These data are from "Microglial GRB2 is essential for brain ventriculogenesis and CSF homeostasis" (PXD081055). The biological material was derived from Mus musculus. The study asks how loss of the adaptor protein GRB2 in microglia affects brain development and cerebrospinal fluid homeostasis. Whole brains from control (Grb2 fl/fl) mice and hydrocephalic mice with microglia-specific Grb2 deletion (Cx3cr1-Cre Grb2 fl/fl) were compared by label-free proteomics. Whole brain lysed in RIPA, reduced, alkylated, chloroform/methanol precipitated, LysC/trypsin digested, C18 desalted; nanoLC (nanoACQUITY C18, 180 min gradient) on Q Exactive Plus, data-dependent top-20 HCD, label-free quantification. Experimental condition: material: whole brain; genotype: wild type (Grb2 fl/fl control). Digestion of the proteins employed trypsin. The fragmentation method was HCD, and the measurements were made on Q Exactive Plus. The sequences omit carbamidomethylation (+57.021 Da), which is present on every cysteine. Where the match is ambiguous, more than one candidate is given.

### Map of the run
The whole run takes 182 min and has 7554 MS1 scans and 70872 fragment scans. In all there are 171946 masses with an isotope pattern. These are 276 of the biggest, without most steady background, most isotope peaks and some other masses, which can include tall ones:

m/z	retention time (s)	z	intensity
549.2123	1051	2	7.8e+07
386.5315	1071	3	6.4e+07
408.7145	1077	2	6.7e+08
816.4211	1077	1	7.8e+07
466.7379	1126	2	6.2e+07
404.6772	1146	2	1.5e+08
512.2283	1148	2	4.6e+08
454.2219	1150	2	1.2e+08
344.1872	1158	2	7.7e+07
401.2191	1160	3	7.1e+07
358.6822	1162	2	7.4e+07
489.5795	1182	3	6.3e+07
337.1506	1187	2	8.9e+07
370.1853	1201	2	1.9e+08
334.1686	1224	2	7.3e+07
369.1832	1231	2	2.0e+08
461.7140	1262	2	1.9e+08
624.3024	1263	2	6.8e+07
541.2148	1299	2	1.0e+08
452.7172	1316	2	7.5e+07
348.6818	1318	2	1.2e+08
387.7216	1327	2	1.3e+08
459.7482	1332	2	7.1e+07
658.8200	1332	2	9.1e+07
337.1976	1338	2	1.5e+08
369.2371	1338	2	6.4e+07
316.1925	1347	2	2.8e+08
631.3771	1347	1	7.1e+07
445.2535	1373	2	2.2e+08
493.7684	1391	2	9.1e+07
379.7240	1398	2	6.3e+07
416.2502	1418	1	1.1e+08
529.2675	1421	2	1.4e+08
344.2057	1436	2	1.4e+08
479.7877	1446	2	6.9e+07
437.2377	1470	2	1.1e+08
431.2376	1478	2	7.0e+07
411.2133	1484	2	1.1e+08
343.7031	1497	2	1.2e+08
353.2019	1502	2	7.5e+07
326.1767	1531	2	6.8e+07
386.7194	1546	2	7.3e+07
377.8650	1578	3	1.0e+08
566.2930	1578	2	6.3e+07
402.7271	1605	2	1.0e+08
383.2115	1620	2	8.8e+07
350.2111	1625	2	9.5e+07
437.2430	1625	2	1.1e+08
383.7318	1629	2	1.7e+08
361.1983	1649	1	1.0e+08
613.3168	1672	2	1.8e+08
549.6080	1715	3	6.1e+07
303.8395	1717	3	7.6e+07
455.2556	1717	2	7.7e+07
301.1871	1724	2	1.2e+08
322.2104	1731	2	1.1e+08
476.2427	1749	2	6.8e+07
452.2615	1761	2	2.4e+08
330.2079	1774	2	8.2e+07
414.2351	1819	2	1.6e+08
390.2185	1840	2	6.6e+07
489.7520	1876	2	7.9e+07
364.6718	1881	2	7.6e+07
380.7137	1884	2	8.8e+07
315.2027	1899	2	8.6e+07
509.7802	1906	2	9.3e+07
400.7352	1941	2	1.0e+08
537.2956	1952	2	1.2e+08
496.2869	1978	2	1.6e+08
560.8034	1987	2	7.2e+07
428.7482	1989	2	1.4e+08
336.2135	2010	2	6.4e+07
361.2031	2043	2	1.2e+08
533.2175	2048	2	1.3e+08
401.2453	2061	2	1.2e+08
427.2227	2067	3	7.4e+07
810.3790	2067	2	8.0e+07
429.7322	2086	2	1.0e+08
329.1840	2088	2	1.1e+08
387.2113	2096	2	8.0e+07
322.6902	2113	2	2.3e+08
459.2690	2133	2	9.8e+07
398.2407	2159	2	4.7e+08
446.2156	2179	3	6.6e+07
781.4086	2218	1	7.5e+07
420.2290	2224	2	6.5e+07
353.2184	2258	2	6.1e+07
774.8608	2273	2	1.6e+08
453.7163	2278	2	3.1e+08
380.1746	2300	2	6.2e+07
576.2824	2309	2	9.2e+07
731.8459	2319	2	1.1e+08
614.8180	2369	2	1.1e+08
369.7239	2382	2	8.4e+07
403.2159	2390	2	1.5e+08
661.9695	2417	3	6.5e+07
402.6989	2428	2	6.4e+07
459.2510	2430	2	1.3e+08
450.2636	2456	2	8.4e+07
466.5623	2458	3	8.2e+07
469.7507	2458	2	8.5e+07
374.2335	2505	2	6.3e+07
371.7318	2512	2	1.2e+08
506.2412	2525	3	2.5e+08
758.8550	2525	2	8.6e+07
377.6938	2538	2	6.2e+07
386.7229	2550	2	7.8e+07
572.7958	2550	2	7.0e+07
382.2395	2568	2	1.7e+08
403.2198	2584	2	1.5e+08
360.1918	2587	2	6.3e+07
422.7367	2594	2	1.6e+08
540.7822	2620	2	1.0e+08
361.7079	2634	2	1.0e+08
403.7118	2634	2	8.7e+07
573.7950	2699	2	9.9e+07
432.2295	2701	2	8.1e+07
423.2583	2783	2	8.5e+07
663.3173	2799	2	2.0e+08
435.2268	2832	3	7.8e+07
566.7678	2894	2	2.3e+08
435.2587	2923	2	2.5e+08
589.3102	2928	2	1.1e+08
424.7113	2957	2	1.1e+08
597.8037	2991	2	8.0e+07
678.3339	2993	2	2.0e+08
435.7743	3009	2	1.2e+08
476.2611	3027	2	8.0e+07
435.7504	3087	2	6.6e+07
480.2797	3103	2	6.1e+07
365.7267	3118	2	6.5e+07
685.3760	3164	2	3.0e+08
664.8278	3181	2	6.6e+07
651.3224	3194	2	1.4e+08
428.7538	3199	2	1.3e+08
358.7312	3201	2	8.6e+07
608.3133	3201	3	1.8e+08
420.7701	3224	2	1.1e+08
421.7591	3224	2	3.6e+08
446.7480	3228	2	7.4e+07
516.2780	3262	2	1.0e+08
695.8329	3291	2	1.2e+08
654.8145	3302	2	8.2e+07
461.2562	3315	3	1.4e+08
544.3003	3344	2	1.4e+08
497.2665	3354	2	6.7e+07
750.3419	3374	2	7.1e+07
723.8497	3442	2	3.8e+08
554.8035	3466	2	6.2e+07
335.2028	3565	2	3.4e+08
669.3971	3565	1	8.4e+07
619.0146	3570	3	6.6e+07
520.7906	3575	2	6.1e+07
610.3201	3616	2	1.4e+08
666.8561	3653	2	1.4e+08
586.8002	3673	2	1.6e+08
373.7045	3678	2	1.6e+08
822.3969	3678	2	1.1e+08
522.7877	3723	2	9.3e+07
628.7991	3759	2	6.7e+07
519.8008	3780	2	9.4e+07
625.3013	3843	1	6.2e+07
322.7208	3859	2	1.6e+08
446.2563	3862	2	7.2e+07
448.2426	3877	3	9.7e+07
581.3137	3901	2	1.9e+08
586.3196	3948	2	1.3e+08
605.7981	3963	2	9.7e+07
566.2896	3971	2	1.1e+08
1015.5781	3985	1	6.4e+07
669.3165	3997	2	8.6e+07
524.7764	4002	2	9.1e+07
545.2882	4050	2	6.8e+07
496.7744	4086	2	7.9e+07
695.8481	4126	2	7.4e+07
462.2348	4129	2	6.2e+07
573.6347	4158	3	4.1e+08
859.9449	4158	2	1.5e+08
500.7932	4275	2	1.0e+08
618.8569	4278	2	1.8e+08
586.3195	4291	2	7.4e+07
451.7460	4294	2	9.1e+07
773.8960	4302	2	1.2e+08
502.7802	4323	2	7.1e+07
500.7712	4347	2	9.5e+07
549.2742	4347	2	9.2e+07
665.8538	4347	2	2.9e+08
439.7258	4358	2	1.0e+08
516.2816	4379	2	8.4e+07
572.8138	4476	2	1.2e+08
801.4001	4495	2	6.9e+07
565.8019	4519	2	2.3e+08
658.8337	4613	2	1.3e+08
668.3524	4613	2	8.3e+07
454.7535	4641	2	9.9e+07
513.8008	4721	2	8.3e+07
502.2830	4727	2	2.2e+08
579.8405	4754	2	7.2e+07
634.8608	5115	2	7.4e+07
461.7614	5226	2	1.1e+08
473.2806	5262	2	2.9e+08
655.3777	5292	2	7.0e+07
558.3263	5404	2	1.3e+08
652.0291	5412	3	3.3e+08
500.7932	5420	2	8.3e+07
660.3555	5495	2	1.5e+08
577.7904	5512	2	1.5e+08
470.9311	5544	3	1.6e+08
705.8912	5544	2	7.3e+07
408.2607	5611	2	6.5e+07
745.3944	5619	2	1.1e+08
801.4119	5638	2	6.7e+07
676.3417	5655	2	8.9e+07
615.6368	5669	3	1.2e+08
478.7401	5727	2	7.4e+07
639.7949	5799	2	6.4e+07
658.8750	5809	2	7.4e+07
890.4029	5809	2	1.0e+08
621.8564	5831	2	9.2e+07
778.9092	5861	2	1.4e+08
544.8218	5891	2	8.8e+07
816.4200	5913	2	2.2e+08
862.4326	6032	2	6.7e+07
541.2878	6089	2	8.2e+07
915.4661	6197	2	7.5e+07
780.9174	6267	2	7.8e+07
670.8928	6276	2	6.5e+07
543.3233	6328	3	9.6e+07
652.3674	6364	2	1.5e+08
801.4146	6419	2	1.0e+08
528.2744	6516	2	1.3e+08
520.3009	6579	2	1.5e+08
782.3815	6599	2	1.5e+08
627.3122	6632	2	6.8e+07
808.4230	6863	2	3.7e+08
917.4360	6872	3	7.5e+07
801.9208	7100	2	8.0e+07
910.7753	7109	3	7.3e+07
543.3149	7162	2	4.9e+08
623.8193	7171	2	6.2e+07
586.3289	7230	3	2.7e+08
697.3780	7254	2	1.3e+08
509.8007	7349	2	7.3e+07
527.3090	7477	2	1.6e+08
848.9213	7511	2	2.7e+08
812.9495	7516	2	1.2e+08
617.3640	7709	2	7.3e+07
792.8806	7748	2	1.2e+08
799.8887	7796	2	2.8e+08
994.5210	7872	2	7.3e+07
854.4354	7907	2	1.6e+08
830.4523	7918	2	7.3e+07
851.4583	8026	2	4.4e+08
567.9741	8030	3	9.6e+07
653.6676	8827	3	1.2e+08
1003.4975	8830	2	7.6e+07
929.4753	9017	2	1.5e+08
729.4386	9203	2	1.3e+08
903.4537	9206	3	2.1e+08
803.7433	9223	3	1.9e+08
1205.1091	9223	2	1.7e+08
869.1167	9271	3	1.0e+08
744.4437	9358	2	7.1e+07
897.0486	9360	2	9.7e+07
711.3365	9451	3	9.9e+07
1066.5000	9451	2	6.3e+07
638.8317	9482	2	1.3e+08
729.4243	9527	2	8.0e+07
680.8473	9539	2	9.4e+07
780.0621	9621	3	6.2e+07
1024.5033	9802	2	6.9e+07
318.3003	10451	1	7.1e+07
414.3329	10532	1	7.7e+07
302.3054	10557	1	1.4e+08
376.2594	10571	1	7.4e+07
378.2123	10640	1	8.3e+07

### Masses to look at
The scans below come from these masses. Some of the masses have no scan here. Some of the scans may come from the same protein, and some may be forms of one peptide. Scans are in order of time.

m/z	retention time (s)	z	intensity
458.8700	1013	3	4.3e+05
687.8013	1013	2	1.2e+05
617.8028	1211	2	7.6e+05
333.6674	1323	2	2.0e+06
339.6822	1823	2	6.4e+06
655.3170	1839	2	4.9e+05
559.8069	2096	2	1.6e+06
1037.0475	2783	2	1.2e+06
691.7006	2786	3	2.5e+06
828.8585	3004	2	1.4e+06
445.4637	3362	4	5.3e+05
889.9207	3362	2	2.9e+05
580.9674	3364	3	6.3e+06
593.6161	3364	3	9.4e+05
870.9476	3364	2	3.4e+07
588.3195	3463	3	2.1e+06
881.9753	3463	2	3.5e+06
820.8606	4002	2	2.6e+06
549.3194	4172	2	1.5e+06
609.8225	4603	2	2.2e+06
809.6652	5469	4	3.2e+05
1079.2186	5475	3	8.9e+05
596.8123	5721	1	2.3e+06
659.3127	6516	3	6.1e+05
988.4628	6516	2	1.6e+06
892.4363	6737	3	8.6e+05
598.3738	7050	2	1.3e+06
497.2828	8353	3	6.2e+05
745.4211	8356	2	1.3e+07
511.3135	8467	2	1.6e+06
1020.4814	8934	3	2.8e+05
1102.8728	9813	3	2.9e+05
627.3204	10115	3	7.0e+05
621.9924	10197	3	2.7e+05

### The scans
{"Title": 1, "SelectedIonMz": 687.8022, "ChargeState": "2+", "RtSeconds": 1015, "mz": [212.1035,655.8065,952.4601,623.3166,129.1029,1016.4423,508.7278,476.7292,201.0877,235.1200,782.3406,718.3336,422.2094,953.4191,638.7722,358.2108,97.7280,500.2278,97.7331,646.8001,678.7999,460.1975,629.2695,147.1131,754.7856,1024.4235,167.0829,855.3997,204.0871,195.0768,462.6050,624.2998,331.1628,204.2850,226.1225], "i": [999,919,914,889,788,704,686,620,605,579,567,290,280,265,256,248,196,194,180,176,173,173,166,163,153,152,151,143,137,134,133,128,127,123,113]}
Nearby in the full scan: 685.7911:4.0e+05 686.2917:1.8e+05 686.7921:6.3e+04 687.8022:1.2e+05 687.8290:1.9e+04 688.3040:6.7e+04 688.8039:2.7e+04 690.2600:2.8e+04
Annotated peaks:
mz,ion
147.1131,y1 +K
422.2094,y4 +AGM[+15.9949]
782.3406,y8
460.1975,y9^2 +H
1016.4423,y10 +P
508.7278,y10^2
1024.4235,b11
129.1029,y1-H2O
358.2108,y4-CH4SO
718.3336,y8-CH4SO
855.3997,y9-CH4SO
476.7292,y10-CH4SO^2
212.1035,b3-H2O
655.8065,precursor-CH4SO^2
678.7999,precursor-H2O^2
Match: GTAEPHSASDAGM[+15.9949]K
ID confidence: 90%
Other candidates: nothing close
Protein: Lysophosphatidylserine lipase ABHD12 (Abhd12, Q99LR1)

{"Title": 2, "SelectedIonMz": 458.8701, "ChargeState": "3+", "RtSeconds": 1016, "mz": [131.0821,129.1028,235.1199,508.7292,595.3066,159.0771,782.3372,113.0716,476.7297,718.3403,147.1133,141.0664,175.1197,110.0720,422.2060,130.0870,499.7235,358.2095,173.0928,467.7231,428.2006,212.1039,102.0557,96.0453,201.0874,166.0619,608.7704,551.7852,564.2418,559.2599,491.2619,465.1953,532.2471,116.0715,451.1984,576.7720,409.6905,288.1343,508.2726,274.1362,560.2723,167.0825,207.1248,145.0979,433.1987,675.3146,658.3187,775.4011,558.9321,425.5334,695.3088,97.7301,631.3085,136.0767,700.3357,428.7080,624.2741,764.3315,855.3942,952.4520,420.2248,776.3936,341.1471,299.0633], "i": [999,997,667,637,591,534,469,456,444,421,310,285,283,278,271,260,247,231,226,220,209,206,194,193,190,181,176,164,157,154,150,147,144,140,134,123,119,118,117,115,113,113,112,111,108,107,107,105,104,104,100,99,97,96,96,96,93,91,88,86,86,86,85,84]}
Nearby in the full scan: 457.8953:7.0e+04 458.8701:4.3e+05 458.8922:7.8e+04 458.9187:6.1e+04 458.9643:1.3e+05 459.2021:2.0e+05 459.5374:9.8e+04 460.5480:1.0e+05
Same neutral mass as scan 1, in a different charge state and at about the same time. Recurring here: that scan's y1, y4, y8 and y10^2.
Annotated peaks:
mz,ion
147.1133,y1 +K
422.2060,y4 +AGM[+15.9949]
624.2741,y6 +SD
695.3088,y7 +A
782.3372,y8 +S
508.7292,y10^2 +PH
608.7704,y12^2 +AE
159.0771,b2 +GT
129.1028,y1-H2O
130.0870,y1-NH3
358.2095,y4-CH4SO
560.2723,y6-CH4SO
631.3085,y7-CH4SO
718.3403,y8-CH4SO
764.3315,y8-H2O
855.3942,y9-CH4SO
451.1984,y9-H2O^2
952.4520,y10-CH4SO
476.7297,y10-CH4SO^2
499.7235,y10-H2O^2
564.2418,y11-H2O^2
576.7720,y12-CH4SO^2
141.0664,b2-H2O
212.1039,b3-H2O
341.1471,b4-H2O
288.1343,b6-H2O^2
131.0821,a2
102.0557,immonium E
110.0720,immonium H
Match: GTAEPHSASDAGM[+15.9949]K
ID confidence: 99%
Other candidates: nothing close
Protein: Lysophosphatidylserine lipase ABHD12 (Abhd12, Q99LR1)

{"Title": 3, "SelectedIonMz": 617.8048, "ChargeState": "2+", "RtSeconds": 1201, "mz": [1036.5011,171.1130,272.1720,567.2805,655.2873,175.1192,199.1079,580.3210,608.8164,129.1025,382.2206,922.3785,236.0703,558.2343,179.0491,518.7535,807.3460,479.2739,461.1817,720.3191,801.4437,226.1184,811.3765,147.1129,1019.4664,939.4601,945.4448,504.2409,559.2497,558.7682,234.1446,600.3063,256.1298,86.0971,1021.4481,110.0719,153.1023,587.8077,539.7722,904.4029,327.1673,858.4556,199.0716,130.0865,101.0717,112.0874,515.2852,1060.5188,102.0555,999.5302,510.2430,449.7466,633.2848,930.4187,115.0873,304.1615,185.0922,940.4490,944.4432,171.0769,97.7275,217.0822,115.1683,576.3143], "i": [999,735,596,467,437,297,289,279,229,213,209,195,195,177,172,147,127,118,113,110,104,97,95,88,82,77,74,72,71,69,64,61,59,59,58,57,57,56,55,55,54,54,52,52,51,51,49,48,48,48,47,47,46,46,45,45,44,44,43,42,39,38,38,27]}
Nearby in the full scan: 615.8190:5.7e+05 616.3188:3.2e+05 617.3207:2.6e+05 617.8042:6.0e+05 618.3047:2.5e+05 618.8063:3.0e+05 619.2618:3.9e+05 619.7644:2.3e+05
Annotated peaks:
mz,ion
179.0491,y1 +C
236.0703,y2 +G
461.1817,y4 +PQ
558.2343,y5 +P
655.2873,y6 +P
1036.5011,y9 +PQR
518.7535,y9^2
567.2805,y10^2 +P
199.1079,b2 +TP
580.3210,b5 +PQR
999.5302,b9
1019.4664,y9-NH3
510.2430,y9-NH3^2
558.7682,y10-NH3^2
171.1130,a2
226.1184,internal PQ
382.2206,internal PQR
479.2739,internal PPQR
101.0717,immonium Q
112.0874,immonium R-NH3
Match: TPPQRPPPQGC
ID confidence: 99%
Other candidates: nothing close
Protein: a variant or close relative of Synapsin-2 (Syn2, Q64332)

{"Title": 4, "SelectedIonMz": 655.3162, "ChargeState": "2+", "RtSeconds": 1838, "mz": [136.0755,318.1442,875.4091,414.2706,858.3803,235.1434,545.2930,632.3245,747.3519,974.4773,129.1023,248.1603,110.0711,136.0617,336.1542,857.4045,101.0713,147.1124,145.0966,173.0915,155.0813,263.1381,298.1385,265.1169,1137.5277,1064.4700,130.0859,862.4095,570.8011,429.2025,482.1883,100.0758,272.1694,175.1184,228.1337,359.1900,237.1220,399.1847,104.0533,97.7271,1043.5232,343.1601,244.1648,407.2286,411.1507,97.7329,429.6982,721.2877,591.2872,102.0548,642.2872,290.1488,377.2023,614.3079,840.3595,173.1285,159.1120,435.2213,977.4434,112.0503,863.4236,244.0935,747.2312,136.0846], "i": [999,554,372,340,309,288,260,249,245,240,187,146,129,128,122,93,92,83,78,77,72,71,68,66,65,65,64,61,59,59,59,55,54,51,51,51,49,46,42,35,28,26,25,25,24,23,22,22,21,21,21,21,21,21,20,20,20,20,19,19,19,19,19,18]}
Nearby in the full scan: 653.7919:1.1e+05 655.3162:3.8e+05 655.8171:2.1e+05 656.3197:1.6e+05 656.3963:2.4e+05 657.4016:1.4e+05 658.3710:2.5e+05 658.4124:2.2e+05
Annotated peaks:
mz,ion
147.1124,y1 +K
248.1603,y2 +T
377.2023,y3 +E
545.2930,y5 +PA
632.3245,y6 +S
747.3519,y7 +D
875.4091,y8 +Q
974.4773,y9 +V
173.0915,b2 +AT
336.1542,b3 +Y
435.2213,b4 +V
129.1023,y1-H2O
130.0859,y1-NH3
359.1900,y3-H2O
614.3079,y6-H2O
857.4045,y8-H2O
858.3803,y8-NH3
429.2025,y8-H2O^2
429.6982,y8-NH3^2
155.0813,b2-H2O
318.1442,b3-H2O
145.0966,a2
407.2286,a4
228.1337,internal VQ
235.1434,internal YV-CO
237.1220,internal TY-CO
244.0935,internal QD
263.1381,internal YV
265.1169,internal TY
298.1385,internal PAE
343.1601,internal VQD
399.1847,internal PAET
101.0713,immonium Q
102.0548,immonium E
136.0755,immonium Y
Match: ATYVQDSPAETK
ID confidence: 99%
Other candidates: nothing close
Protein: Gamma-aminobutyric acid receptor subunit alpha-3 (Gabra3, P26049)

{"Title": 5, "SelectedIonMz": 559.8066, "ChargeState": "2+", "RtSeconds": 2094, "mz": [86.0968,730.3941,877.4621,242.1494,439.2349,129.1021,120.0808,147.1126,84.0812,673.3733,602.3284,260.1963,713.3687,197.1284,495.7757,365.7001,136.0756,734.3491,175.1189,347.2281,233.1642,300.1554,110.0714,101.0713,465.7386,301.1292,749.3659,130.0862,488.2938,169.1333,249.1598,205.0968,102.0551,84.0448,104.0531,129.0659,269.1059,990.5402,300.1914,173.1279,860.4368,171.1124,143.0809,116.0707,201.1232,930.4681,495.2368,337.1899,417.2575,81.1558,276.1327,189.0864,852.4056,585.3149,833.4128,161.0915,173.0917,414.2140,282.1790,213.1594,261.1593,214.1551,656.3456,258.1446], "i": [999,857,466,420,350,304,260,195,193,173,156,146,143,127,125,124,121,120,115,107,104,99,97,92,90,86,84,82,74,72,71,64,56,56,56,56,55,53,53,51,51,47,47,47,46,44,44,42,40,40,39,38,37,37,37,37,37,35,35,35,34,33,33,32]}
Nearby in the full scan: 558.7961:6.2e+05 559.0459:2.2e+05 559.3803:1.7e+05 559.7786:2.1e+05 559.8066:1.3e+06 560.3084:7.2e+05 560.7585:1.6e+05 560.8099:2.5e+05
Annotated peaks:
mz,ion
147.1126,y1 +K
417.2575,y3 +NR
488.2938,y4 +A
673.3733,y6 +AN
337.1899,y6^2
730.3941,y7 +G
365.7001,y7^2
877.4621,y8 +F
439.2349,y8^2
990.5402,y9 +L
495.7757,y9^2
129.0659,b2 +GA
242.1494,b3 +L
129.1021,y1-H2O
130.0862,y1-NH3
585.3149,y5-NH3
656.3456,y6-NH3
713.3687,y7-NH3
860.4368,y8-NH3
101.0713,a2
214.1551,a3
205.0968,internal FG
233.1642,internal LF-CO
261.1593,internal LF
276.1327,internal FGA
84.0812,immonium K-NH3
86.0968,immonium L/I
120.0808,immonium F
Match: GALFGANANRK
ID confidence: 99%
Other candidates: nothing close
Protein: V-type proton ATPase subunit E 1 (Atp6v1e1, P50518)

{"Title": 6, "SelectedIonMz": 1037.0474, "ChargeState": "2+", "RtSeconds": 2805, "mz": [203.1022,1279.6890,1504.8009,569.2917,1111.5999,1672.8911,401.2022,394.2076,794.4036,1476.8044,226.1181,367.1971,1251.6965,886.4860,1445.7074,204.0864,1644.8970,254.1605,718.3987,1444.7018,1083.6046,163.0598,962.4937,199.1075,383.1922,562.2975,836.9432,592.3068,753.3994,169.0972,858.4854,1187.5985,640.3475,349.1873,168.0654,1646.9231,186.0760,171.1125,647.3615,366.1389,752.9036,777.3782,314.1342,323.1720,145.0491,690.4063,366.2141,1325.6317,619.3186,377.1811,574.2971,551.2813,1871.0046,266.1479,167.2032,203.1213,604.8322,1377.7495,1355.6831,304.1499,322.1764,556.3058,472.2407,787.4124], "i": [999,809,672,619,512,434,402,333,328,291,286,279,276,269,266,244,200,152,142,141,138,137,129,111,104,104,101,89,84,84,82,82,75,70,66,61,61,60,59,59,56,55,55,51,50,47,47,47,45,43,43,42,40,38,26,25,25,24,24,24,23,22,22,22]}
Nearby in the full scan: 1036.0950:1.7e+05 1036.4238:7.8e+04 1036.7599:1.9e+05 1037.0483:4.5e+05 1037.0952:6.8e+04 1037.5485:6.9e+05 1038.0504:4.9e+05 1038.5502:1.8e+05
Annotated peaks:
mz,ion
203.1022,y2 +PS
304.1499,y3 +T
401.2022,y4 +P
472.2407,y5 +A
569.2917,y6 +P
794.4036,y8 +PQ
962.4937,y10 +PA
1187.5985,y12 +PQ
1355.6831,y14 +PA
254.1605,b2 +RP
647.3615,b6
718.3987,b7 +A
886.4860,b9 +PA
1111.5999,b11 +PQ
556.3058,b11^2
604.8322,b12^2 +P
1279.6890,b13 +A
640.3475,b13^2
1504.8009,b15 +PQ
752.9036,b15^2
1672.8911,b17 +PA
836.9432,b17^2
1871.0046,b19 +PT
383.1922,y4-H2O
551.2813,y6-H2O
777.3782,y8-NH3
690.4063,a7
1083.6046,a11
1251.6965,a13
1476.8044,a15
1644.8970,a17
169.0972,internal PA
171.1125,internal PT-CO
199.1075,internal PT
226.1181,internal PQ
266.1479,internal PPA
323.1720,internal PQP
367.1971,internal PAPT
394.2076,internal PPAQ
562.2975,internal PPPAQA
592.3068,internal PQPAPT
619.3186,internal PQPAPQ
753.3994,b15^2+i
Match: RPPPAQAPAPQPAPQPAPTPS
ID confidence: 99%
Other candidates: nothing close
Protein: Synapsin-2 (Syn2, Q64332)

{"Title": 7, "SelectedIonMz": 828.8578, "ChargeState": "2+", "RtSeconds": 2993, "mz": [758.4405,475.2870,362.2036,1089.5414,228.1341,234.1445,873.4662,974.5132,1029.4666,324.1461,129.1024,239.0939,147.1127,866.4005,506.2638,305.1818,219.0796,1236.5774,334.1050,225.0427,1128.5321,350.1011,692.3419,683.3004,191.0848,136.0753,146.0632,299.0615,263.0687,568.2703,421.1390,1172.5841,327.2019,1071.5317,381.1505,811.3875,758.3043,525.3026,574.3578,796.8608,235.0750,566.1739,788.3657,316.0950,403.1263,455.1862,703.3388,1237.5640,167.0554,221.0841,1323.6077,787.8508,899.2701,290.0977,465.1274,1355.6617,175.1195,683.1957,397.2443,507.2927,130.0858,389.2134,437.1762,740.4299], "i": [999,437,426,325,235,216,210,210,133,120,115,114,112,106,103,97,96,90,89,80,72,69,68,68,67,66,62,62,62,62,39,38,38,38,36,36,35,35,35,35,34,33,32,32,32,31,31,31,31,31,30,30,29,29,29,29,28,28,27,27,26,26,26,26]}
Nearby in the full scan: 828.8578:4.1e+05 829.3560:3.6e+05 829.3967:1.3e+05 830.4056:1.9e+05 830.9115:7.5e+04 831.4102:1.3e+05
Annotated peaks:
mz,ion
147.1127,y1 +K
234.1445,y2 +S
305.1818,y3 +A
362.2036,y4 +G
475.2870,y5 +L
574.3578,y6 +V
758.4405,y8 +PS
873.4662,y9 +D
974.5132,y10 +T
1089.5414,y11 +D
1236.5774,y12 +M[+15.9949]
1323.6077,y13 +S
219.0796,b2 +MS
334.1050,b3 +D
421.1390,b4 +S
683.1957,b6 +M[+15.9949]D
899.2701,b8 +TD
129.1024,y1-H2O
130.0858,y1-NH3
740.4299,y8-H2O
1071.5317,y11-H2O
1172.5841,y12-CH4SO
316.0950,b3-H2O
403.1263,b4-H2O
191.0848,a2
796.8608,precursor-CH4SO^2
235.0750,internal SM[+15.9949]
263.0687,internal M[+15.9949]D
290.0977,internal SDS
350.1011,internal DSM[+15.9949]
397.2443,internal PSVL
465.1274,internal DSM[+15.9949]D
525.3026,internal PSVLGA
Match: MSDSM[+15.9949]DTDPSVLGASK
ID confidence: 99%
Other candidates: nothing close
Protein: Ras-related protein Rab-3B (Rab3b, Q9CZT8)

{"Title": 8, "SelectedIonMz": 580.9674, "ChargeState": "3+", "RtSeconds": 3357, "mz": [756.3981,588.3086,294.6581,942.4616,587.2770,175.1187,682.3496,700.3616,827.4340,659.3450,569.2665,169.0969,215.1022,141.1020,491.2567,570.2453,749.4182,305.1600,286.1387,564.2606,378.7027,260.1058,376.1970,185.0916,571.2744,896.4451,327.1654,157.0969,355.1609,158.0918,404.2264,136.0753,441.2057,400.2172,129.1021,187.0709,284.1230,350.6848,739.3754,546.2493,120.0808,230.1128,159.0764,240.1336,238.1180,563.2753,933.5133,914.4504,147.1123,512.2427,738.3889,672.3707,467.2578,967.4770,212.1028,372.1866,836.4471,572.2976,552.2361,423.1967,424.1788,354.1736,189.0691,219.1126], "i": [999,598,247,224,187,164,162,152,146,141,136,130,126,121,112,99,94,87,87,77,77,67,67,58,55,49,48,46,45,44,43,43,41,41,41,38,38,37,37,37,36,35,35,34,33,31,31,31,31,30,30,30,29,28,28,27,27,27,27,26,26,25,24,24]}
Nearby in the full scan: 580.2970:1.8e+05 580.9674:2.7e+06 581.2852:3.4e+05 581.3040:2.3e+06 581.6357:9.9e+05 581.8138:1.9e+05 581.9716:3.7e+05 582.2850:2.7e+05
Annotated peaks:
mz,ion
175.1187,y1 +R
404.2264,y4 +AAS
491.2567,y5 +S
588.3086,y6 +P
294.6581,y6^2
659.3450,y7 +A
756.3981,y8 +P
378.7027,y8^2
827.4340,y9 +A
942.4616,y10 +D
230.1128,b2 +QT
372.1866,b4 +AA
587.2770,b7 +SAG
700.3616,b8 +L
914.4504,b10 +VD
158.0918,y1-NH3
738.3889,y8-H2O
739.3754,y8-NH3
212.1028,b2-H2O
284.1230,b3-NH3
354.1736,b4-H2O
355.1609,b4-NH3
441.2057,b5-H2O
512.2427,b6-H2O
569.2665,b7-H2O
570.2453,b7-NH3
682.3496,b8-H2O
896.4451,b10-H2O
967.4770,b11-H2O
672.3707,a8
141.1020,internal AP-CO
157.0969,internal PS-CO
159.0764,internal AS
169.0969,internal AP
185.0916,internal PS
187.0709,internal DA
215.1022,internal VD
240.1336,internal APA
286.1387,internal VDA
327.1654,internal APSA
Match: QTAASAGLVDAPAPSAASR
ID confidence: 99%
Other candidates: nothing close
Protein: Synapsin-2 (Syn2, Q64332)

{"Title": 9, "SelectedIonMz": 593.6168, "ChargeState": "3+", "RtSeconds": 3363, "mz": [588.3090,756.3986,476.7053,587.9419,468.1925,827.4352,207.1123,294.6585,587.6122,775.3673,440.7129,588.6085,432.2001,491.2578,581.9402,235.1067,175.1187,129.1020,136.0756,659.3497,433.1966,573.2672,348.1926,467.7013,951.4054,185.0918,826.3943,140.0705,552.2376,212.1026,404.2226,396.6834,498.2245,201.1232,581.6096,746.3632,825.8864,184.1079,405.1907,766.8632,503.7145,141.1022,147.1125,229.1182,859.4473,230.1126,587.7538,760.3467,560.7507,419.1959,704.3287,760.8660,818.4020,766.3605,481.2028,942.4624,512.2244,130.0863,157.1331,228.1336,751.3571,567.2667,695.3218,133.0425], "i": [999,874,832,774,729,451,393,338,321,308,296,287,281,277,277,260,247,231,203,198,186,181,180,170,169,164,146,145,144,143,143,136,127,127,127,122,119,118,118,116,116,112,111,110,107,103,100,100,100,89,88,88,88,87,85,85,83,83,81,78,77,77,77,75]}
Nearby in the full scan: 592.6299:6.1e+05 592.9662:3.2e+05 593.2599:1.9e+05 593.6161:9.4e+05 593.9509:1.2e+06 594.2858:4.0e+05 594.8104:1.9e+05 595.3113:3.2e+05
Compared with scan 8, the neutral mass is about 37.95 Da heavier. Shared peaks include that scan's y1, y4, y5, y6, y6^2, y7, y8 and y9.
Annotated peaks:
mz,ion
175.1187,y1 +R
404.2226,y4 +AAS
491.2578,y5 +S
588.3090,y6 +P
294.6585,y6^2
659.3497,y7 +A
756.3986,y8 +P
827.4352,y9 +A
704.3287,y15^2
775.3673,y17^2 +AA
825.8864,y18^2 +T
230.1126,b2 +QT
695.3218,y15-H2O^2
766.3605,y17-H2O^2
212.1026,b2-H2O
587.6122,precursor-H2O^3
587.9419,precursor-NH3^3
185.0918,internal PS
766.8632,y17-H2O^2+i
826.3943,y18^2+i
Match: QTAASAGLVDAPAPSAASR with a calcium ion in place of two protons (+37.947 Da); the site is not settled
ID confidence: 90%
Other candidates: nothing close
Protein: Synapsin-2 (Syn2, Q64332)

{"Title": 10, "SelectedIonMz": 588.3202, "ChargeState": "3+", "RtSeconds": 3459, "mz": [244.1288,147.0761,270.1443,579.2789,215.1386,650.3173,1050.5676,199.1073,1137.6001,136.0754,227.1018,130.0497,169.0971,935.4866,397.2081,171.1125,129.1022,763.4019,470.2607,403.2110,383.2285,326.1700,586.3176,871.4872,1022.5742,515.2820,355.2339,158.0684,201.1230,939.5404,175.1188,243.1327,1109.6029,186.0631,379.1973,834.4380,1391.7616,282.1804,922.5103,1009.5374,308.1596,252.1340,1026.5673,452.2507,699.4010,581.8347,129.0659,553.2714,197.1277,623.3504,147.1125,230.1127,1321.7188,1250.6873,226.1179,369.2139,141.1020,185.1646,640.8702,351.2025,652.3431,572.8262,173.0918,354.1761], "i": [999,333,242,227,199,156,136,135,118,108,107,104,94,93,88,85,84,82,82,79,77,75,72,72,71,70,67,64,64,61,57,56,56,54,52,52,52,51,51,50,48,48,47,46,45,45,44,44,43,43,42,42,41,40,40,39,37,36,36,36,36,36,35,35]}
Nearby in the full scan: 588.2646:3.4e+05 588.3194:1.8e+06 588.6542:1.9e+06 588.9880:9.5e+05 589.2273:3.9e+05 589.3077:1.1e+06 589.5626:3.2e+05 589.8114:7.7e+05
Annotated peaks:
mz,ion
147.0761,y1 +Q
244.1288,y2 +P
199.1073,b2 +TP
270.1443,b3 +A
383.2285,b4 +L
470.2607,b5 +S
581.8347,b11^2
1391.7616,b13 +TQ
129.0659,y1-H2O
130.0497,y1-NH3
226.1179,y2-H2O
227.1018,y2-NH3
354.1761,y3-H2O
1050.5676,y9-H2O
252.1340,b3-H2O
452.2507,b5-H2O
834.4380,b8-NH3
572.8262,b11-H2O^2
623.3504,b12-H2O^2
171.1125,a2
355.2339,a4
141.1020,internal PA-CO
169.0971,internal PA
197.1277,internal LT-H2O
201.1230,internal LS
215.1386,internal LT
230.1127,internal TQ
282.1804,internal PAL
369.2139,internal PALS
Match: TPALSPQRPLTTQQPQ
ID confidence: 99%
Other candidates: nothing close
Protein: Synapsin-2 (Syn2, Q64332)

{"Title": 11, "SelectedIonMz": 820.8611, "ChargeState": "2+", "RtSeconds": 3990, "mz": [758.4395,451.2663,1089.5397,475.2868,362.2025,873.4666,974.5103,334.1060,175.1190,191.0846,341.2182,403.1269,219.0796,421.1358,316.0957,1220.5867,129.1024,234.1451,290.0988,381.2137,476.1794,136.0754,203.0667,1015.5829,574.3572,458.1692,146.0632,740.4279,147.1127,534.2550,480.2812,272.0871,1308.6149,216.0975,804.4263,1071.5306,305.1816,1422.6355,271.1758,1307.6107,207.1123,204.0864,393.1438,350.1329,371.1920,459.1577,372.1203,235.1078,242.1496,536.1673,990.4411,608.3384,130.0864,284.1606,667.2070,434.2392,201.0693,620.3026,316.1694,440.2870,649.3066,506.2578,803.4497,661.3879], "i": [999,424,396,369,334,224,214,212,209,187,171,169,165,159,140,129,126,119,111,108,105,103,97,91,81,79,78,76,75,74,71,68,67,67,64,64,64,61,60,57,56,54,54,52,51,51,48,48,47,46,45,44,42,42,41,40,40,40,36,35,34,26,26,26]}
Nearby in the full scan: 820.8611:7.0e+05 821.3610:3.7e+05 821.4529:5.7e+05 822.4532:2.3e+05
Compared with scan 7, this peptide measures about 15.99 Da lighter. Shared peaks include scan 7's y3, y4, y5, y6, y8, y9, y10 and y11. Shifted by that mass: that scan's b6 to 667.2070, y12 to 1220.5867, y13 to 1307.6107.
Annotated peaks:
mz,ion
147.1127,y1 +K
234.1451,y2 +S
305.1816,y3 +A
362.2025,y4 +G
475.2868,y5 +L
574.3572,y6 +V
661.3879,y7 +S
758.4395,y8 +P
873.4666,y9 +D
974.5103,y10 +T
1089.5397,y11 +D
1220.5867,y12 +M
1307.6107,y13 +S
1422.6355,y14 +D
219.0796,b2 +MS
334.1060,b3 +D
421.1358,b4 +S
667.2070,b6 +MD
129.1024,y1-H2O
130.0864,y1-NH3
740.4279,y8-H2O
1071.5306,y11-H2O
201.0693,b2-H2O
316.0957,b3-H2O
403.1269,b4-H2O
191.0846,a2
393.1438,a4
203.0667,internal SD
216.0975,internal GAS
242.1496,internal LGA
272.0871,internal SDS-H2O
284.1606,internal PSV
290.0988,internal SDS
341.2182,internal VLGA
1308.6149,y13+i
Match: MSDSMDTDPSVLGASK
ID confidence: 99%
Other candidates: nothing close
Protein: Ras-related protein Rab-3B (Rab3b, Q9CZT8)

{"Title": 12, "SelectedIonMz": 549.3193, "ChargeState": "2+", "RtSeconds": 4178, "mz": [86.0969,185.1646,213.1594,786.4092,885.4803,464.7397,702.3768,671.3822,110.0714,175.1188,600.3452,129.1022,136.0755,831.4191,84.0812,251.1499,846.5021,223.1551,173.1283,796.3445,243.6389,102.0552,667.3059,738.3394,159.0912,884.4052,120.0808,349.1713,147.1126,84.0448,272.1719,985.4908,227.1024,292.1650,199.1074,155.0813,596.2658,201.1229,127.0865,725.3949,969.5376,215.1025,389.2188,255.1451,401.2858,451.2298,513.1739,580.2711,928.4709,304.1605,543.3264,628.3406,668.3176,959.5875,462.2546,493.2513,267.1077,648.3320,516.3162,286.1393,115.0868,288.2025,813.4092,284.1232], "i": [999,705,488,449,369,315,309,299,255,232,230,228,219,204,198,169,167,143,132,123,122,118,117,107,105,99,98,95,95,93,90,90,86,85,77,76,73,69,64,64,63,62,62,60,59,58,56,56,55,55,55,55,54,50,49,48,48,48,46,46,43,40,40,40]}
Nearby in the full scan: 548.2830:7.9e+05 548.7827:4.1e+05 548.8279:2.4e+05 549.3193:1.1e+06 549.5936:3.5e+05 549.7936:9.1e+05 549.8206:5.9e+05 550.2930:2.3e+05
Annotated peaks:
mz,ion
175.1188,y1 +R
272.1719,y2 +P
543.3264,y5 +SAL
600.3452,y6 +G
671.3822,y7 +A
786.4092,y8 +D
885.4803,y9 +V
213.1594,b2 +VL
255.1451,y2-NH3
292.1650,y6-NH3^2
185.1646,a2
215.1025,internal VD
286.1393,internal VDA
86.0969,immonium L/I
Match: VLVDAGSALPR
ID confidence: 99%
Other candidates: nothing close
Protein: Constitutive coactivator of PPAR-gamma-like protein 2 (Fam120c, Q8C3F2)
Likely interfering peptide: HEAIETDIAAYEER [z=3] - b2 267.1077, y2 304.1605, b4 451.2298, b5 580.2711, y4 596.2658, y5 667.3059, y6 738.3394, b7 796.3445

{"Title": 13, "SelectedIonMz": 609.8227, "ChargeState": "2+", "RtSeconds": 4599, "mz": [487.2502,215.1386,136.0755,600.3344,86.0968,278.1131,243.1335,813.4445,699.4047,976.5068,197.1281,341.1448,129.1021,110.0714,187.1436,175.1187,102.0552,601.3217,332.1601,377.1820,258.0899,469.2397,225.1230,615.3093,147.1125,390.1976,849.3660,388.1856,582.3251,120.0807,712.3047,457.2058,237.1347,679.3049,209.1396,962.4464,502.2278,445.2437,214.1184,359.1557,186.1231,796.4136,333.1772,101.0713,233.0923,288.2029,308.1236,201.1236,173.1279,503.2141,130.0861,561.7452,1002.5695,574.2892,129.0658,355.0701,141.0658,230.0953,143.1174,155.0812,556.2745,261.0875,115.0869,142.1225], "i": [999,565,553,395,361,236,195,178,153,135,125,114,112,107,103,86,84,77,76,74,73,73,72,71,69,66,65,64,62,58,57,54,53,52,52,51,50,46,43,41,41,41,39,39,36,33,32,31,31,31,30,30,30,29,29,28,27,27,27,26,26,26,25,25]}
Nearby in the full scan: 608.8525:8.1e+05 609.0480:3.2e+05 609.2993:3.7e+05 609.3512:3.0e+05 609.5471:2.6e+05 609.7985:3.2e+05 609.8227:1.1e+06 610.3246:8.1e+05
Annotated peaks:
mz,ion
147.1125,y1 +K
333.1772,y3 +GE
390.1976,y4 +G
487.2502,y5 +P
600.3344,y6 +L
699.4047,y7 +V
813.4445,y8 +N
976.5068,y9 +Y
243.1335,b2 +EL
129.1021,y1-H2O
130.0861,y1-NH3
469.2397,y5-H2O
582.3251,y6-H2O
796.4136,y8-NH3
225.1230,b2-H2O
388.1856,b3-H2O
502.2278,b4-H2O
503.2141,b4-NH3
102.0552,a1
215.1386,a2
155.0812,internal PG
186.1231,internal NV-CO
214.1184,internal NV
278.1131,internal YN
341.1448,internal PGGE
377.1820,internal YNV
86.0968,immonium L/I
136.0755,immonium Y
Match: ELYNVLPGGEK
ID confidence: 99%
Other candidates: nothing close
Protein: F-box/LRR-repeat protein 16 (Fbxl16, A2RT62)

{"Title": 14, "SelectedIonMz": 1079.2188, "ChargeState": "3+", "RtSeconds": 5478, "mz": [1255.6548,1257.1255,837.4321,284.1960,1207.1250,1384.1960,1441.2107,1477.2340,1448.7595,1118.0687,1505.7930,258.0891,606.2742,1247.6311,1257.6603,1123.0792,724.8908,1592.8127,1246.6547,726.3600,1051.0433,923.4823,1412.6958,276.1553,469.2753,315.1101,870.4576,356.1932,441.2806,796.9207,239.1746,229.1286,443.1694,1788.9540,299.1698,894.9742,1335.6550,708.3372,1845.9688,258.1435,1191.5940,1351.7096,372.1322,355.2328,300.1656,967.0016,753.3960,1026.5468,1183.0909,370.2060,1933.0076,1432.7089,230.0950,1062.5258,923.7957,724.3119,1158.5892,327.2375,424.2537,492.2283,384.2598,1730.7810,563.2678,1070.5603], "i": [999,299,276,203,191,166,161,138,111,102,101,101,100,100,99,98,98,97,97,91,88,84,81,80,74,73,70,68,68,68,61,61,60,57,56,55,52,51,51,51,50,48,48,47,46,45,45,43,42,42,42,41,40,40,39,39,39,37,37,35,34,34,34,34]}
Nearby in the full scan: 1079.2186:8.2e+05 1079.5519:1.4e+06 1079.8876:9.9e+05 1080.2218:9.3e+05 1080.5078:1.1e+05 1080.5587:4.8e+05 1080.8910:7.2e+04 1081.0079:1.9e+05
Annotated peaks:
mz,ion
276.1553,y2 +EK
492.2283,y4 +TD
563.2678,y5 +A
870.4576,y8 +PPL
1026.5468,y9 +R
1351.7096,y12 +PVE
1448.7595,y13 +P
724.8908,y13^2
1505.7930,y14 +G
753.3960,y14^2
1592.8127,y15 +S
796.9207,y15^2
1788.9540,y17 +PV
894.9742,y17^2
1845.9688,y18 +G
923.4823,y18^2
1933.0076,y19 +S
967.0016,y19^2
1051.0433,y21^2 +PA
1123.0792,y23^2 +SG
1158.5892,y24^2 +A
1207.1250,y25^2 +P
1255.6548,y26^2 +P
1335.6550,y27^2 +C
1384.1960,y28^2 +P
1412.6958,y29^2 +G
1441.2107,y30^2 +G
284.1960,b3 +VAL
355.2328,b4 +A
469.2753,b6 +GG
726.3600,b8 +PC
258.1435,y2-H2O
837.4321,y16-H2O^2
1070.5603,y22-H2O^2
1246.6547,y26-H2O^2
1432.7089,y30-NH3^2
708.3372,b8-H2O
327.2375,a4
441.2806,a6
230.0950,internal PC-CO
258.0891,internal PC
299.1698,internal LAGG
315.1101,internal GPC
372.1322,internal GGPC
Match: VALAGGPCPPASGPASGPVSGPPVERPPLATDEK
ID confidence: 99%
Other candidates: nothing close
Protein: F-box/LRR-repeat protein 16 (Fbxl16, A2RT62)

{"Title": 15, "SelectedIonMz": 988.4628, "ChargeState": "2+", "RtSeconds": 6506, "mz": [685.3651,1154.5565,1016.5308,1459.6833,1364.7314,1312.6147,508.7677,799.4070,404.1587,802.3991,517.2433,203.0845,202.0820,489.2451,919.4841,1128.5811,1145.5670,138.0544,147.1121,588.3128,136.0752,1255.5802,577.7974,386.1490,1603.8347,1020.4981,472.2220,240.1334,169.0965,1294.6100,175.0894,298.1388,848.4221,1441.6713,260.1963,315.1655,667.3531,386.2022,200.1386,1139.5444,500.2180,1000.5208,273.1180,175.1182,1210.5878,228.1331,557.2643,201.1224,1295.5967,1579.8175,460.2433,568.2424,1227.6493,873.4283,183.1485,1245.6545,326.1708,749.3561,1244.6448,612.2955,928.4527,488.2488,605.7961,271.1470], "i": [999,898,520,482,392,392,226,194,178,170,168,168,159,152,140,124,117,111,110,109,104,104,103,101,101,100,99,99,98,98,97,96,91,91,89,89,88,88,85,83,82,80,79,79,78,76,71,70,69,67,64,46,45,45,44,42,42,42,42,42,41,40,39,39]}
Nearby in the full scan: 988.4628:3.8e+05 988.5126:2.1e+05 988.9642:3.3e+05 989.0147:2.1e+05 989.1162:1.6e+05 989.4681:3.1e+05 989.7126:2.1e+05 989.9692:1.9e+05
Annotated peaks:
mz,ion
147.1121,y1 +K
588.3128,y5
685.3651,y6 +P
799.4070,y7 +N
928.4527,y8 +E
1312.6147,y12
1459.6833,y13 +F
203.0845,b2 +MA
404.1587,b4 +SN
517.2433,b5 +I
200.1386,y2-H2O
201.1224,y2-NH3
667.3531,y6-H2O
1294.6100,y12-H2O
1295.5967,y12-NH3
1441.6713,y13-H2O
386.1490,b4-H2O
500.2180,b5-NH3
175.0894,a2
489.2451,a5
202.0820,internal SN
228.1331,internal NI
273.1180,internal ASN
315.1655,internal SNI
386.2022,internal ASNI
Match: MASNIFGTPEENPPSWAK
ID confidence: 99%
Other candidates: nothing close
Protein: Jupiter microtubule associated homolog 1 (Jpt1, P97825)

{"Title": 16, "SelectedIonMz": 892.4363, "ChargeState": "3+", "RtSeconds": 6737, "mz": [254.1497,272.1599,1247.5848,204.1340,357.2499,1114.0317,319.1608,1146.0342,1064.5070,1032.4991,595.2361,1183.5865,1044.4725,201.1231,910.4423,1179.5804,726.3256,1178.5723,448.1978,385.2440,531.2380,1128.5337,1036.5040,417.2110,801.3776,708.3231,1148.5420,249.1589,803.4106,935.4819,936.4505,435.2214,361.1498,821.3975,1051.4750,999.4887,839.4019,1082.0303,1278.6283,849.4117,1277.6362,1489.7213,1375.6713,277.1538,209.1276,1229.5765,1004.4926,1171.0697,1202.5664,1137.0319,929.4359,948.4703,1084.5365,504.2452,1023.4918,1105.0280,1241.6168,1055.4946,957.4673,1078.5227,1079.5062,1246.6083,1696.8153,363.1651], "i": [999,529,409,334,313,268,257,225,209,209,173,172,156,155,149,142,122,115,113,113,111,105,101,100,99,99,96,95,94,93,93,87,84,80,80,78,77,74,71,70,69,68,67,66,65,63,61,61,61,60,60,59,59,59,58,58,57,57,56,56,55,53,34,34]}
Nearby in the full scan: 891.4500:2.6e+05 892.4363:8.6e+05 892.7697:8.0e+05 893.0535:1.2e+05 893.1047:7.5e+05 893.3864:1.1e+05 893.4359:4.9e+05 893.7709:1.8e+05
Annotated peaks: nothing assigned
Match: unknown

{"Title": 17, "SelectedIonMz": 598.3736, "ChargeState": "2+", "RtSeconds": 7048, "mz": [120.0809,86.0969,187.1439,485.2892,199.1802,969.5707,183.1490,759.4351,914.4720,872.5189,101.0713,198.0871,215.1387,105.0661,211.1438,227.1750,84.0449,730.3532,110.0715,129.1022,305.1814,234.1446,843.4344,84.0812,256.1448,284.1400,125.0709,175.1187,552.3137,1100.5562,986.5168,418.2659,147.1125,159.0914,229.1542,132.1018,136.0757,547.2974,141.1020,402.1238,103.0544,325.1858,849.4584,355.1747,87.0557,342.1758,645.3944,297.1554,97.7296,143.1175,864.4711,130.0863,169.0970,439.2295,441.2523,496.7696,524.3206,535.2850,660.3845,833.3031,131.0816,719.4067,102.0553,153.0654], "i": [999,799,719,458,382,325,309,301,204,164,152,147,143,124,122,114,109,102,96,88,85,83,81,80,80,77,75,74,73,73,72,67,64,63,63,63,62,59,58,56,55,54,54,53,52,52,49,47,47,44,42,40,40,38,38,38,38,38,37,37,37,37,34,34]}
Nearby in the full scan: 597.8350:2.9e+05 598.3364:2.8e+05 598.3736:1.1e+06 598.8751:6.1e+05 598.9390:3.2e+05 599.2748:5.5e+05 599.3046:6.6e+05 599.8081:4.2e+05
Annotated peaks:
mz,ion
147.1125,y1 +K
234.1446,y2 +S
305.1814,y3 +A
418.2659,y4 +L
645.3944,y6 +NL
759.4351,y7 +N
872.5189,y8 +L
969.5707,y9 +P
485.2892,y9^2
227.1750,b2 +IL
129.1022,y1-H2O
130.0863,y1-NH3
199.1802,a2
325.1858,internal PLN
342.1758,internal LNN
439.2295,internal PLNN
552.3137,internal PLNNL
84.0812,immonium K-NH3
86.0969,immonium L/I
87.0557,immonium N
Match: ILPLNNLLASK
ID confidence: 99%
Other candidates: nothing close
Protein: Gamma-aminobutyric acid receptor subunit alpha-3 (Gabra3, P26049)

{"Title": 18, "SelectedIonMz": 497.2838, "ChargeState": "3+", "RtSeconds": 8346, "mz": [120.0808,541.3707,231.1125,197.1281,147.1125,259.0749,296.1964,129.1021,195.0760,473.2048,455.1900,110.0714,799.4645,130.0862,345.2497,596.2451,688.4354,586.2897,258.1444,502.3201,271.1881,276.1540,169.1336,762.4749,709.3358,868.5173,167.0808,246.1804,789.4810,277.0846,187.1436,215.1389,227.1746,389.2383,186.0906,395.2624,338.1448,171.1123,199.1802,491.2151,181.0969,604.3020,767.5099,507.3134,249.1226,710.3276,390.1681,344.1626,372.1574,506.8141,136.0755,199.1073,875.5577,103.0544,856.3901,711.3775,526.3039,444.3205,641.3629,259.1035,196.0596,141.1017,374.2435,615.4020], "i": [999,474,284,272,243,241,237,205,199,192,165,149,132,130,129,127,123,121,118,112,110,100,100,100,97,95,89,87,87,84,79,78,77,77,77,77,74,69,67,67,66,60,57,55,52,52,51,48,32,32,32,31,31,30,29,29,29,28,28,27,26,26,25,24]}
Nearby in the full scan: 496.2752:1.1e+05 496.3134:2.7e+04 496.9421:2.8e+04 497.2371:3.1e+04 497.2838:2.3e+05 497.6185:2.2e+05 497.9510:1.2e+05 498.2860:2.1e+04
Annotated peaks:
mz,ion
147.1125,y1 +K
246.1804,y2 +V
345.2497,y3 +V
444.3205,y4 +V
541.3707,y5 +P
271.1881,y5^2
688.4354,y6 +F
789.4810,y7 +T
277.0846,b2 +EM[+15.9949]
390.1681,b3 +L
491.2151,b4 +T
604.3020,b5 +L
129.1021,y1-H2O
130.0862,y1-NH3
868.5173,y8-H2O
259.0749,b2-H2O
372.1574,b3-H2O
473.2048,b4-H2O
586.2897,b5-H2O
169.1336,internal PV-CO
171.1123,internal PT-CO
181.0969,internal PT-H2O
187.1436,internal LT-CO
197.1281,internal PV
199.1073,internal PT
215.1389,internal LT
231.1125,internal TF-H2O
249.1226,internal TF
296.1964,internal PVV
395.2624,internal PVVV
641.3629,internal PTFPVV
120.0808,immonium F
Match: EM[+15.9949]LTLPTFPVVVK
ID confidence: 99%
Other candidates: nothing close
Protein: Synapsin-2 (Syn2, Q64332)

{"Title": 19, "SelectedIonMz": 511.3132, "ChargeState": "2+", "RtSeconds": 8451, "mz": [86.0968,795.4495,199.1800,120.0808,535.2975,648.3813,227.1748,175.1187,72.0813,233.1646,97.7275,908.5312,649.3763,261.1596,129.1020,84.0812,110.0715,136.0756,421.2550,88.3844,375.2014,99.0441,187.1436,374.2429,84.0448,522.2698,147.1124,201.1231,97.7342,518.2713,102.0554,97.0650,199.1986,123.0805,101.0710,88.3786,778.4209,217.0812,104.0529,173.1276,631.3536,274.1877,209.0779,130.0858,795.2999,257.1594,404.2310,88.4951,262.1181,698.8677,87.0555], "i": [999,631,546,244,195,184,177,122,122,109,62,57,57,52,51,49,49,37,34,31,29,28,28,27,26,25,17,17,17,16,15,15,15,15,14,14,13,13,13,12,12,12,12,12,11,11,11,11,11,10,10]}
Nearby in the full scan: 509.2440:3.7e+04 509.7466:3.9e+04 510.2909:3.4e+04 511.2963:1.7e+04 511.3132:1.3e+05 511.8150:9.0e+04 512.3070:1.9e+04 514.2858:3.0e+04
Annotated peaks:
mz,ion
175.1187,y1 +R
274.1877,y2 +V
421.2550,y3 +F
535.2975,y4 +N
648.3813,y5 +L
795.4495,y6 +F
908.5312,y7 +I
227.1748,b2 +LI
374.2429,b3 +F
257.1594,y2-NH3
404.2310,y3-NH3
518.2713,y4-NH3
631.3536,y5-NH3
778.4209,y6-NH3
199.1800,a2
233.1646,internal IF-CO
261.1596,internal IF
262.1181,internal NF
375.2014,internal FLN
522.2698,internal FLNF
72.0813,immonium V
86.0968,immonium L/I
87.0555,immonium N
120.0808,immonium F
Match: LIFLNFVR
ID confidence: 99%
Other candidates: nothing close
Protein: Lysophosphatidylserine lipase ABHD12 (Abhd12, Q99LR1)

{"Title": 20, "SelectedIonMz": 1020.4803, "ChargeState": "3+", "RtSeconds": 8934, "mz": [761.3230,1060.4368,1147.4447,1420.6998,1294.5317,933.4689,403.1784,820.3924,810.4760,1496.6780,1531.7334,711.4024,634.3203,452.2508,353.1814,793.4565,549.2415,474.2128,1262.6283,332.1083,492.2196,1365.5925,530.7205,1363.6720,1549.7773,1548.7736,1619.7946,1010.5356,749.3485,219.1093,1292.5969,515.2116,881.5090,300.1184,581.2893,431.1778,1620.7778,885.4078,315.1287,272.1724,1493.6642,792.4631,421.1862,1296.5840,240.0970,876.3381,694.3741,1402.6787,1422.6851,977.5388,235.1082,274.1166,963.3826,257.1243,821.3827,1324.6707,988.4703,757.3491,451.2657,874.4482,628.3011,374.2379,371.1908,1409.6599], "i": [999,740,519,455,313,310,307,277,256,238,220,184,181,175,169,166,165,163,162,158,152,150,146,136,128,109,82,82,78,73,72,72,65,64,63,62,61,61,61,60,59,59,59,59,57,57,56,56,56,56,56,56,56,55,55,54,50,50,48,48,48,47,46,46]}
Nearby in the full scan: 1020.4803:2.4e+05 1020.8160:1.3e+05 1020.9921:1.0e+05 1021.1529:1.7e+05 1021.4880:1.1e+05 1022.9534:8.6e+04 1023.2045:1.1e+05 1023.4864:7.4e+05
Annotated peaks:
mz,ion
549.2415,y4
761.3230,y6 +PD
963.3826,y8 +SD
1060.4368,y9 +P
530.7205,y9^2
1294.5317,y11 +FS
257.1243,b2 +QQ
711.4024,b6
810.4760,b7 +V
881.5090,b8 +A
1324.6707,b12
240.0970,b2-NH3
353.1814,b3-NH3
451.2657,b4-H2O
452.2508,b4-NH3
581.2893,b5-NH3
694.3741,b6-NH3
792.4631,b7-H2O
1548.7736,b14-H2O
1549.7773,b14-NH3
235.1082,internal FS
300.1184,internal PSD
315.1287,internal QAD
371.1908,internal LEQ
Match: QQLVELVAEQADLEQAFSPSDPDCVDR
ID confidence: 99%
Other candidates: nothing close
Protein: Apoptosis inhibitor 5 (Api5, O35841)

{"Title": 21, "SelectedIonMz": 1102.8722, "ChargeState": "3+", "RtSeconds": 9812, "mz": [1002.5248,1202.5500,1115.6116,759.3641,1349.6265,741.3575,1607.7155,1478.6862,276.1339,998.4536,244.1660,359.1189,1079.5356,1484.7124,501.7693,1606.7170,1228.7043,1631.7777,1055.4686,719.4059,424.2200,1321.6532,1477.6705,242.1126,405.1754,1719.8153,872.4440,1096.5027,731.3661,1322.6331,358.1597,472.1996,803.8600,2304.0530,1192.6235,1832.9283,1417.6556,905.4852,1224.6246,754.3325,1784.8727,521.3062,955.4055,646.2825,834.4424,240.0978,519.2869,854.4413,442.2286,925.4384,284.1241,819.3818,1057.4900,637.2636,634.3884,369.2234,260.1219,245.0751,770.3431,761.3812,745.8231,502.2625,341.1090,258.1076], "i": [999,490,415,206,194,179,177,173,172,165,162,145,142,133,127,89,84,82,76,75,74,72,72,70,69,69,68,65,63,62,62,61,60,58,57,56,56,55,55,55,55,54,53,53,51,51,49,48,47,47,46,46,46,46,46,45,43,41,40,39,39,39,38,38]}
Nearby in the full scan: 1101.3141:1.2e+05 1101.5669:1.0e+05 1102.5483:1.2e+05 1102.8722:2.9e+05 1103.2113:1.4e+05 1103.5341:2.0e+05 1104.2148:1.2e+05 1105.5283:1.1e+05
Annotated peaks: nothing assigned
Match: no reliable match

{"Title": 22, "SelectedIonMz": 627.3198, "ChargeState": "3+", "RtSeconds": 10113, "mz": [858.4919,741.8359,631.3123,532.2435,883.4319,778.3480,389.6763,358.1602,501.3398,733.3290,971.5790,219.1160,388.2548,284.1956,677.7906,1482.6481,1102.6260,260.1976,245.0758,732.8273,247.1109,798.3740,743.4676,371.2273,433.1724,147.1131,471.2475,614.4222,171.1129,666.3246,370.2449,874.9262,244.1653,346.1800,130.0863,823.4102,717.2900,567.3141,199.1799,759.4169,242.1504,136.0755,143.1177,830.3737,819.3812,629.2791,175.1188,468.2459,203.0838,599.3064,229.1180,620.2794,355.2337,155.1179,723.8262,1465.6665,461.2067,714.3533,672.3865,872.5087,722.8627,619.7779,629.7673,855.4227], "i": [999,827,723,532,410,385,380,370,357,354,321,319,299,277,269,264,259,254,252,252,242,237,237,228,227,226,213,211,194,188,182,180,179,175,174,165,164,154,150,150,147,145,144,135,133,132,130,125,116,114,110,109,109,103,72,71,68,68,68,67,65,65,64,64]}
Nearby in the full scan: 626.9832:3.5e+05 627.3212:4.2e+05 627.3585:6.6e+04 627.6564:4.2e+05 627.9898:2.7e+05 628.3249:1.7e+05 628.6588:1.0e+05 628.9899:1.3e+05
Annotated peaks:
mz,ion
147.1131,y1 +K
260.1976,y2 +L
388.2548,y3 +Q
501.3398,y4 +L
614.4222,y5 +L
743.4676,y6 +E
858.4919,y7 +D
971.5790,y8 +L
1102.6260,y9 +M
247.1109,b2 +M[+15.9949]V
346.1800,b3 +V
461.2067,b4 +D
532.2435,b5 +A
631.3123,b6 +V
778.3480,b7 +M[+15.9949]
130.0863,y1-NH3
370.2449,y3-H2O
371.2273,y3-NH3
468.2459,b5-CH4SO
567.3141,b6-CH4SO
714.3533,b7-CH4SO
219.1160,a2
143.1177,internal AV-CO
171.1129,internal AV
229.1180,internal LD
242.1504,internal LQ
245.0758,internal DE
355.2337,internal LLQ
358.1602,internal LDE
433.1724,internal DAVM[+15.9949]
471.2475,internal LDEL
Match: M[+15.9949]VVDAVM[+15.9949]MLDELLQLK
ID confidence: 90%
Other candidates: nothing close
Protein: T-complex protein 1 subunit eta (Cct7, P80313)

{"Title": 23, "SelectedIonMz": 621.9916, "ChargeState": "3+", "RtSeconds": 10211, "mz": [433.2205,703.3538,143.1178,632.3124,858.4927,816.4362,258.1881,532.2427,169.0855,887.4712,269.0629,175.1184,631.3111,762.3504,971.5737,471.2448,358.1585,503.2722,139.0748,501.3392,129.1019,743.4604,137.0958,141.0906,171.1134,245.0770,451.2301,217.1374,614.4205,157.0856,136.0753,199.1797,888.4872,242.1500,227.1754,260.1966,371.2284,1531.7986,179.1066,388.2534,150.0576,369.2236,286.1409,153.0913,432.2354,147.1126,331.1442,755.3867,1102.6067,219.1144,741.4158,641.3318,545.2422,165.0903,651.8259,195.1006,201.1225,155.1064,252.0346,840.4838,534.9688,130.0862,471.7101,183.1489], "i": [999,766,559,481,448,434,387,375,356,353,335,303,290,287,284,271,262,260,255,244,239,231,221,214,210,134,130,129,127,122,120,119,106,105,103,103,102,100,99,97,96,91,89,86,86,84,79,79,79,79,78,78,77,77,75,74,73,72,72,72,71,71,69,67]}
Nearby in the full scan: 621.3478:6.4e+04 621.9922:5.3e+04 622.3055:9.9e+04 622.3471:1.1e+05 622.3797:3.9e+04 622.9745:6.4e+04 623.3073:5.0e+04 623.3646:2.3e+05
Relative to scan 22, the neutral mass is about 15.98 Da lighter. The peaks in common include scan 22's y2, y3, y4, y5, y6, y7, y8 and y9. Moved by the same mass: scan 22's b7 to 762.3504.
Annotated peaks:
mz,ion
147.1126,y1 +K
260.1966,y2 +L
388.2534,y3 +Q
501.3392,y4 +L
614.4205,y5 +L
743.4604,y6 +E
858.4927,y7 +D
971.5737,y8 +L
1102.6067,y9 +M
532.2427,b5
631.3111,b6 +V
762.3504,b7 +M
129.1019,y1-H2O
130.0862,y1-NH3
371.2284,y3-NH3
840.4838,y7-H2O
219.1144,a2
286.1409,internal VDA
358.1585,internal LDE
471.2448,internal LDEL
Match: M[+15.9949]VVDAVMMLDELLQLK
ID confidence: 99%
Other candidates: nothing close
Protein: T-complex protein 1 subunit eta (Cct7, P80313)

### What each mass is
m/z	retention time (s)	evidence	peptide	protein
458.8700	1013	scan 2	GTAEPHSASDAGM[+15.9949]K	Abhd12
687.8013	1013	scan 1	GTAEPHSASDAGM[+15.9949]K	Abhd12
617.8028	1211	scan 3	TPPQRPPPQGC	a variant or close relative of Syn2
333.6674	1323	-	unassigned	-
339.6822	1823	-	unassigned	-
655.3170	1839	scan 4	ATYVQDSPAETK	Gabra3
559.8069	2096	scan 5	GALFGANANRK	Atp6v1e1
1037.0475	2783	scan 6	RPPPAQAPAPQPAPQPAPTPS	Syn2
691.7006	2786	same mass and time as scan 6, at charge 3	RPPPAQAPAPQPAPQPAPTPS	Syn2
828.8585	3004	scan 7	MSDSM[+15.9949]DTDPSVLGASK	Rab3b
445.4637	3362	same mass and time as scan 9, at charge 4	QTAASAGLVDAPAPSAASR with a calcium ion in place of two protons (+37.947 Da) (unlocalised)	Syn2
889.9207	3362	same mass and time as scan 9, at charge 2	QTAASAGLVDAPAPSAASR plus a calcium ion in place of two protons (+37.947 Da), site not determined	Syn2
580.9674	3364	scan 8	QTAASAGLVDAPAPSAASR	Syn2
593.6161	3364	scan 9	QTAASAGLVDAPAPSAASR with a calcium ion in place of two protons (+37.947 Da); the site is not settled	Syn2
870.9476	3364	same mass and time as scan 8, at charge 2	QTAASAGLVDAPAPSAASR	Syn2
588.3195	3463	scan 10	TPALSPQRPLTTQQPQ	Syn2
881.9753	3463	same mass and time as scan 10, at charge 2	TPALSPQRPLTTQQPQ	Syn2
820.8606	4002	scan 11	MSDSMDTDPSVLGASK	Rab3b
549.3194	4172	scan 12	VLVDAGSALPR	Fam120c
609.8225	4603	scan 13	ELYNVLPGGEK	Fbxl16
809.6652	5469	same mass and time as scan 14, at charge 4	VALAGGPCPPASGPASGPVSGPPVERPPLATDEK	Fbxl16
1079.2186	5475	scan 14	VALAGGPCPPASGPASGPVSGPPVERPPLATDEK	Fbxl16
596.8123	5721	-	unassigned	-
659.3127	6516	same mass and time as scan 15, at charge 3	MASNIFGTPEENPPSWAK	Jpt1
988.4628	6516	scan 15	MASNIFGTPEENPPSWAK	Jpt1
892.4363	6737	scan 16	unassigned	-
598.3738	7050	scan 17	ILPLNNLLASK	Gabra3
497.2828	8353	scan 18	EM[+15.9949]LTLPTFPVVVK	Syn2
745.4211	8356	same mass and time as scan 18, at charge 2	EM[+15.9949]LTLPTFPVVVK	Syn2
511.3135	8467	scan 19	LIFLNFVR	Abhd12
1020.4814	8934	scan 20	QQLVELVAEQADLEQAFSPSDPDCVDR	Api5
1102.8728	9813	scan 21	unassigned	-
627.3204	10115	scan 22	M[+15.9949]VVDAVM[+15.9949]MLDELLQLK	Cct7
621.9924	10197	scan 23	M[+15.9949]VVDAVMMLDELLQLK	Cct7

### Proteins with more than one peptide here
- Scans 1, 2 and 19: 2 peptides of Lysophosphatidylserine lipase ABHD12 (Abhd12, Q99LR1). These scans cover residues 46-59 and 100-107 of its 398 residues.
- Scans 3, 6, 8, 9, 10 and 18: 5 peptides of Synapsin-2 (Syn2, Q64332) or of its close relatives.
- Scans 4 and 17: 2 peptides of Gamma-aminobutyric acid receptor subunit alpha-3 (Gabra3, P26049). These scans cover residues 135-145 and 436-447 of its 492 residues.
- Scans 13 and 14: 2 peptides of F-box/LRR-repeat protein 16 (Fbxl16, A2RT62). These scans cover residues 67-100 and 145-155 of its 479 residues.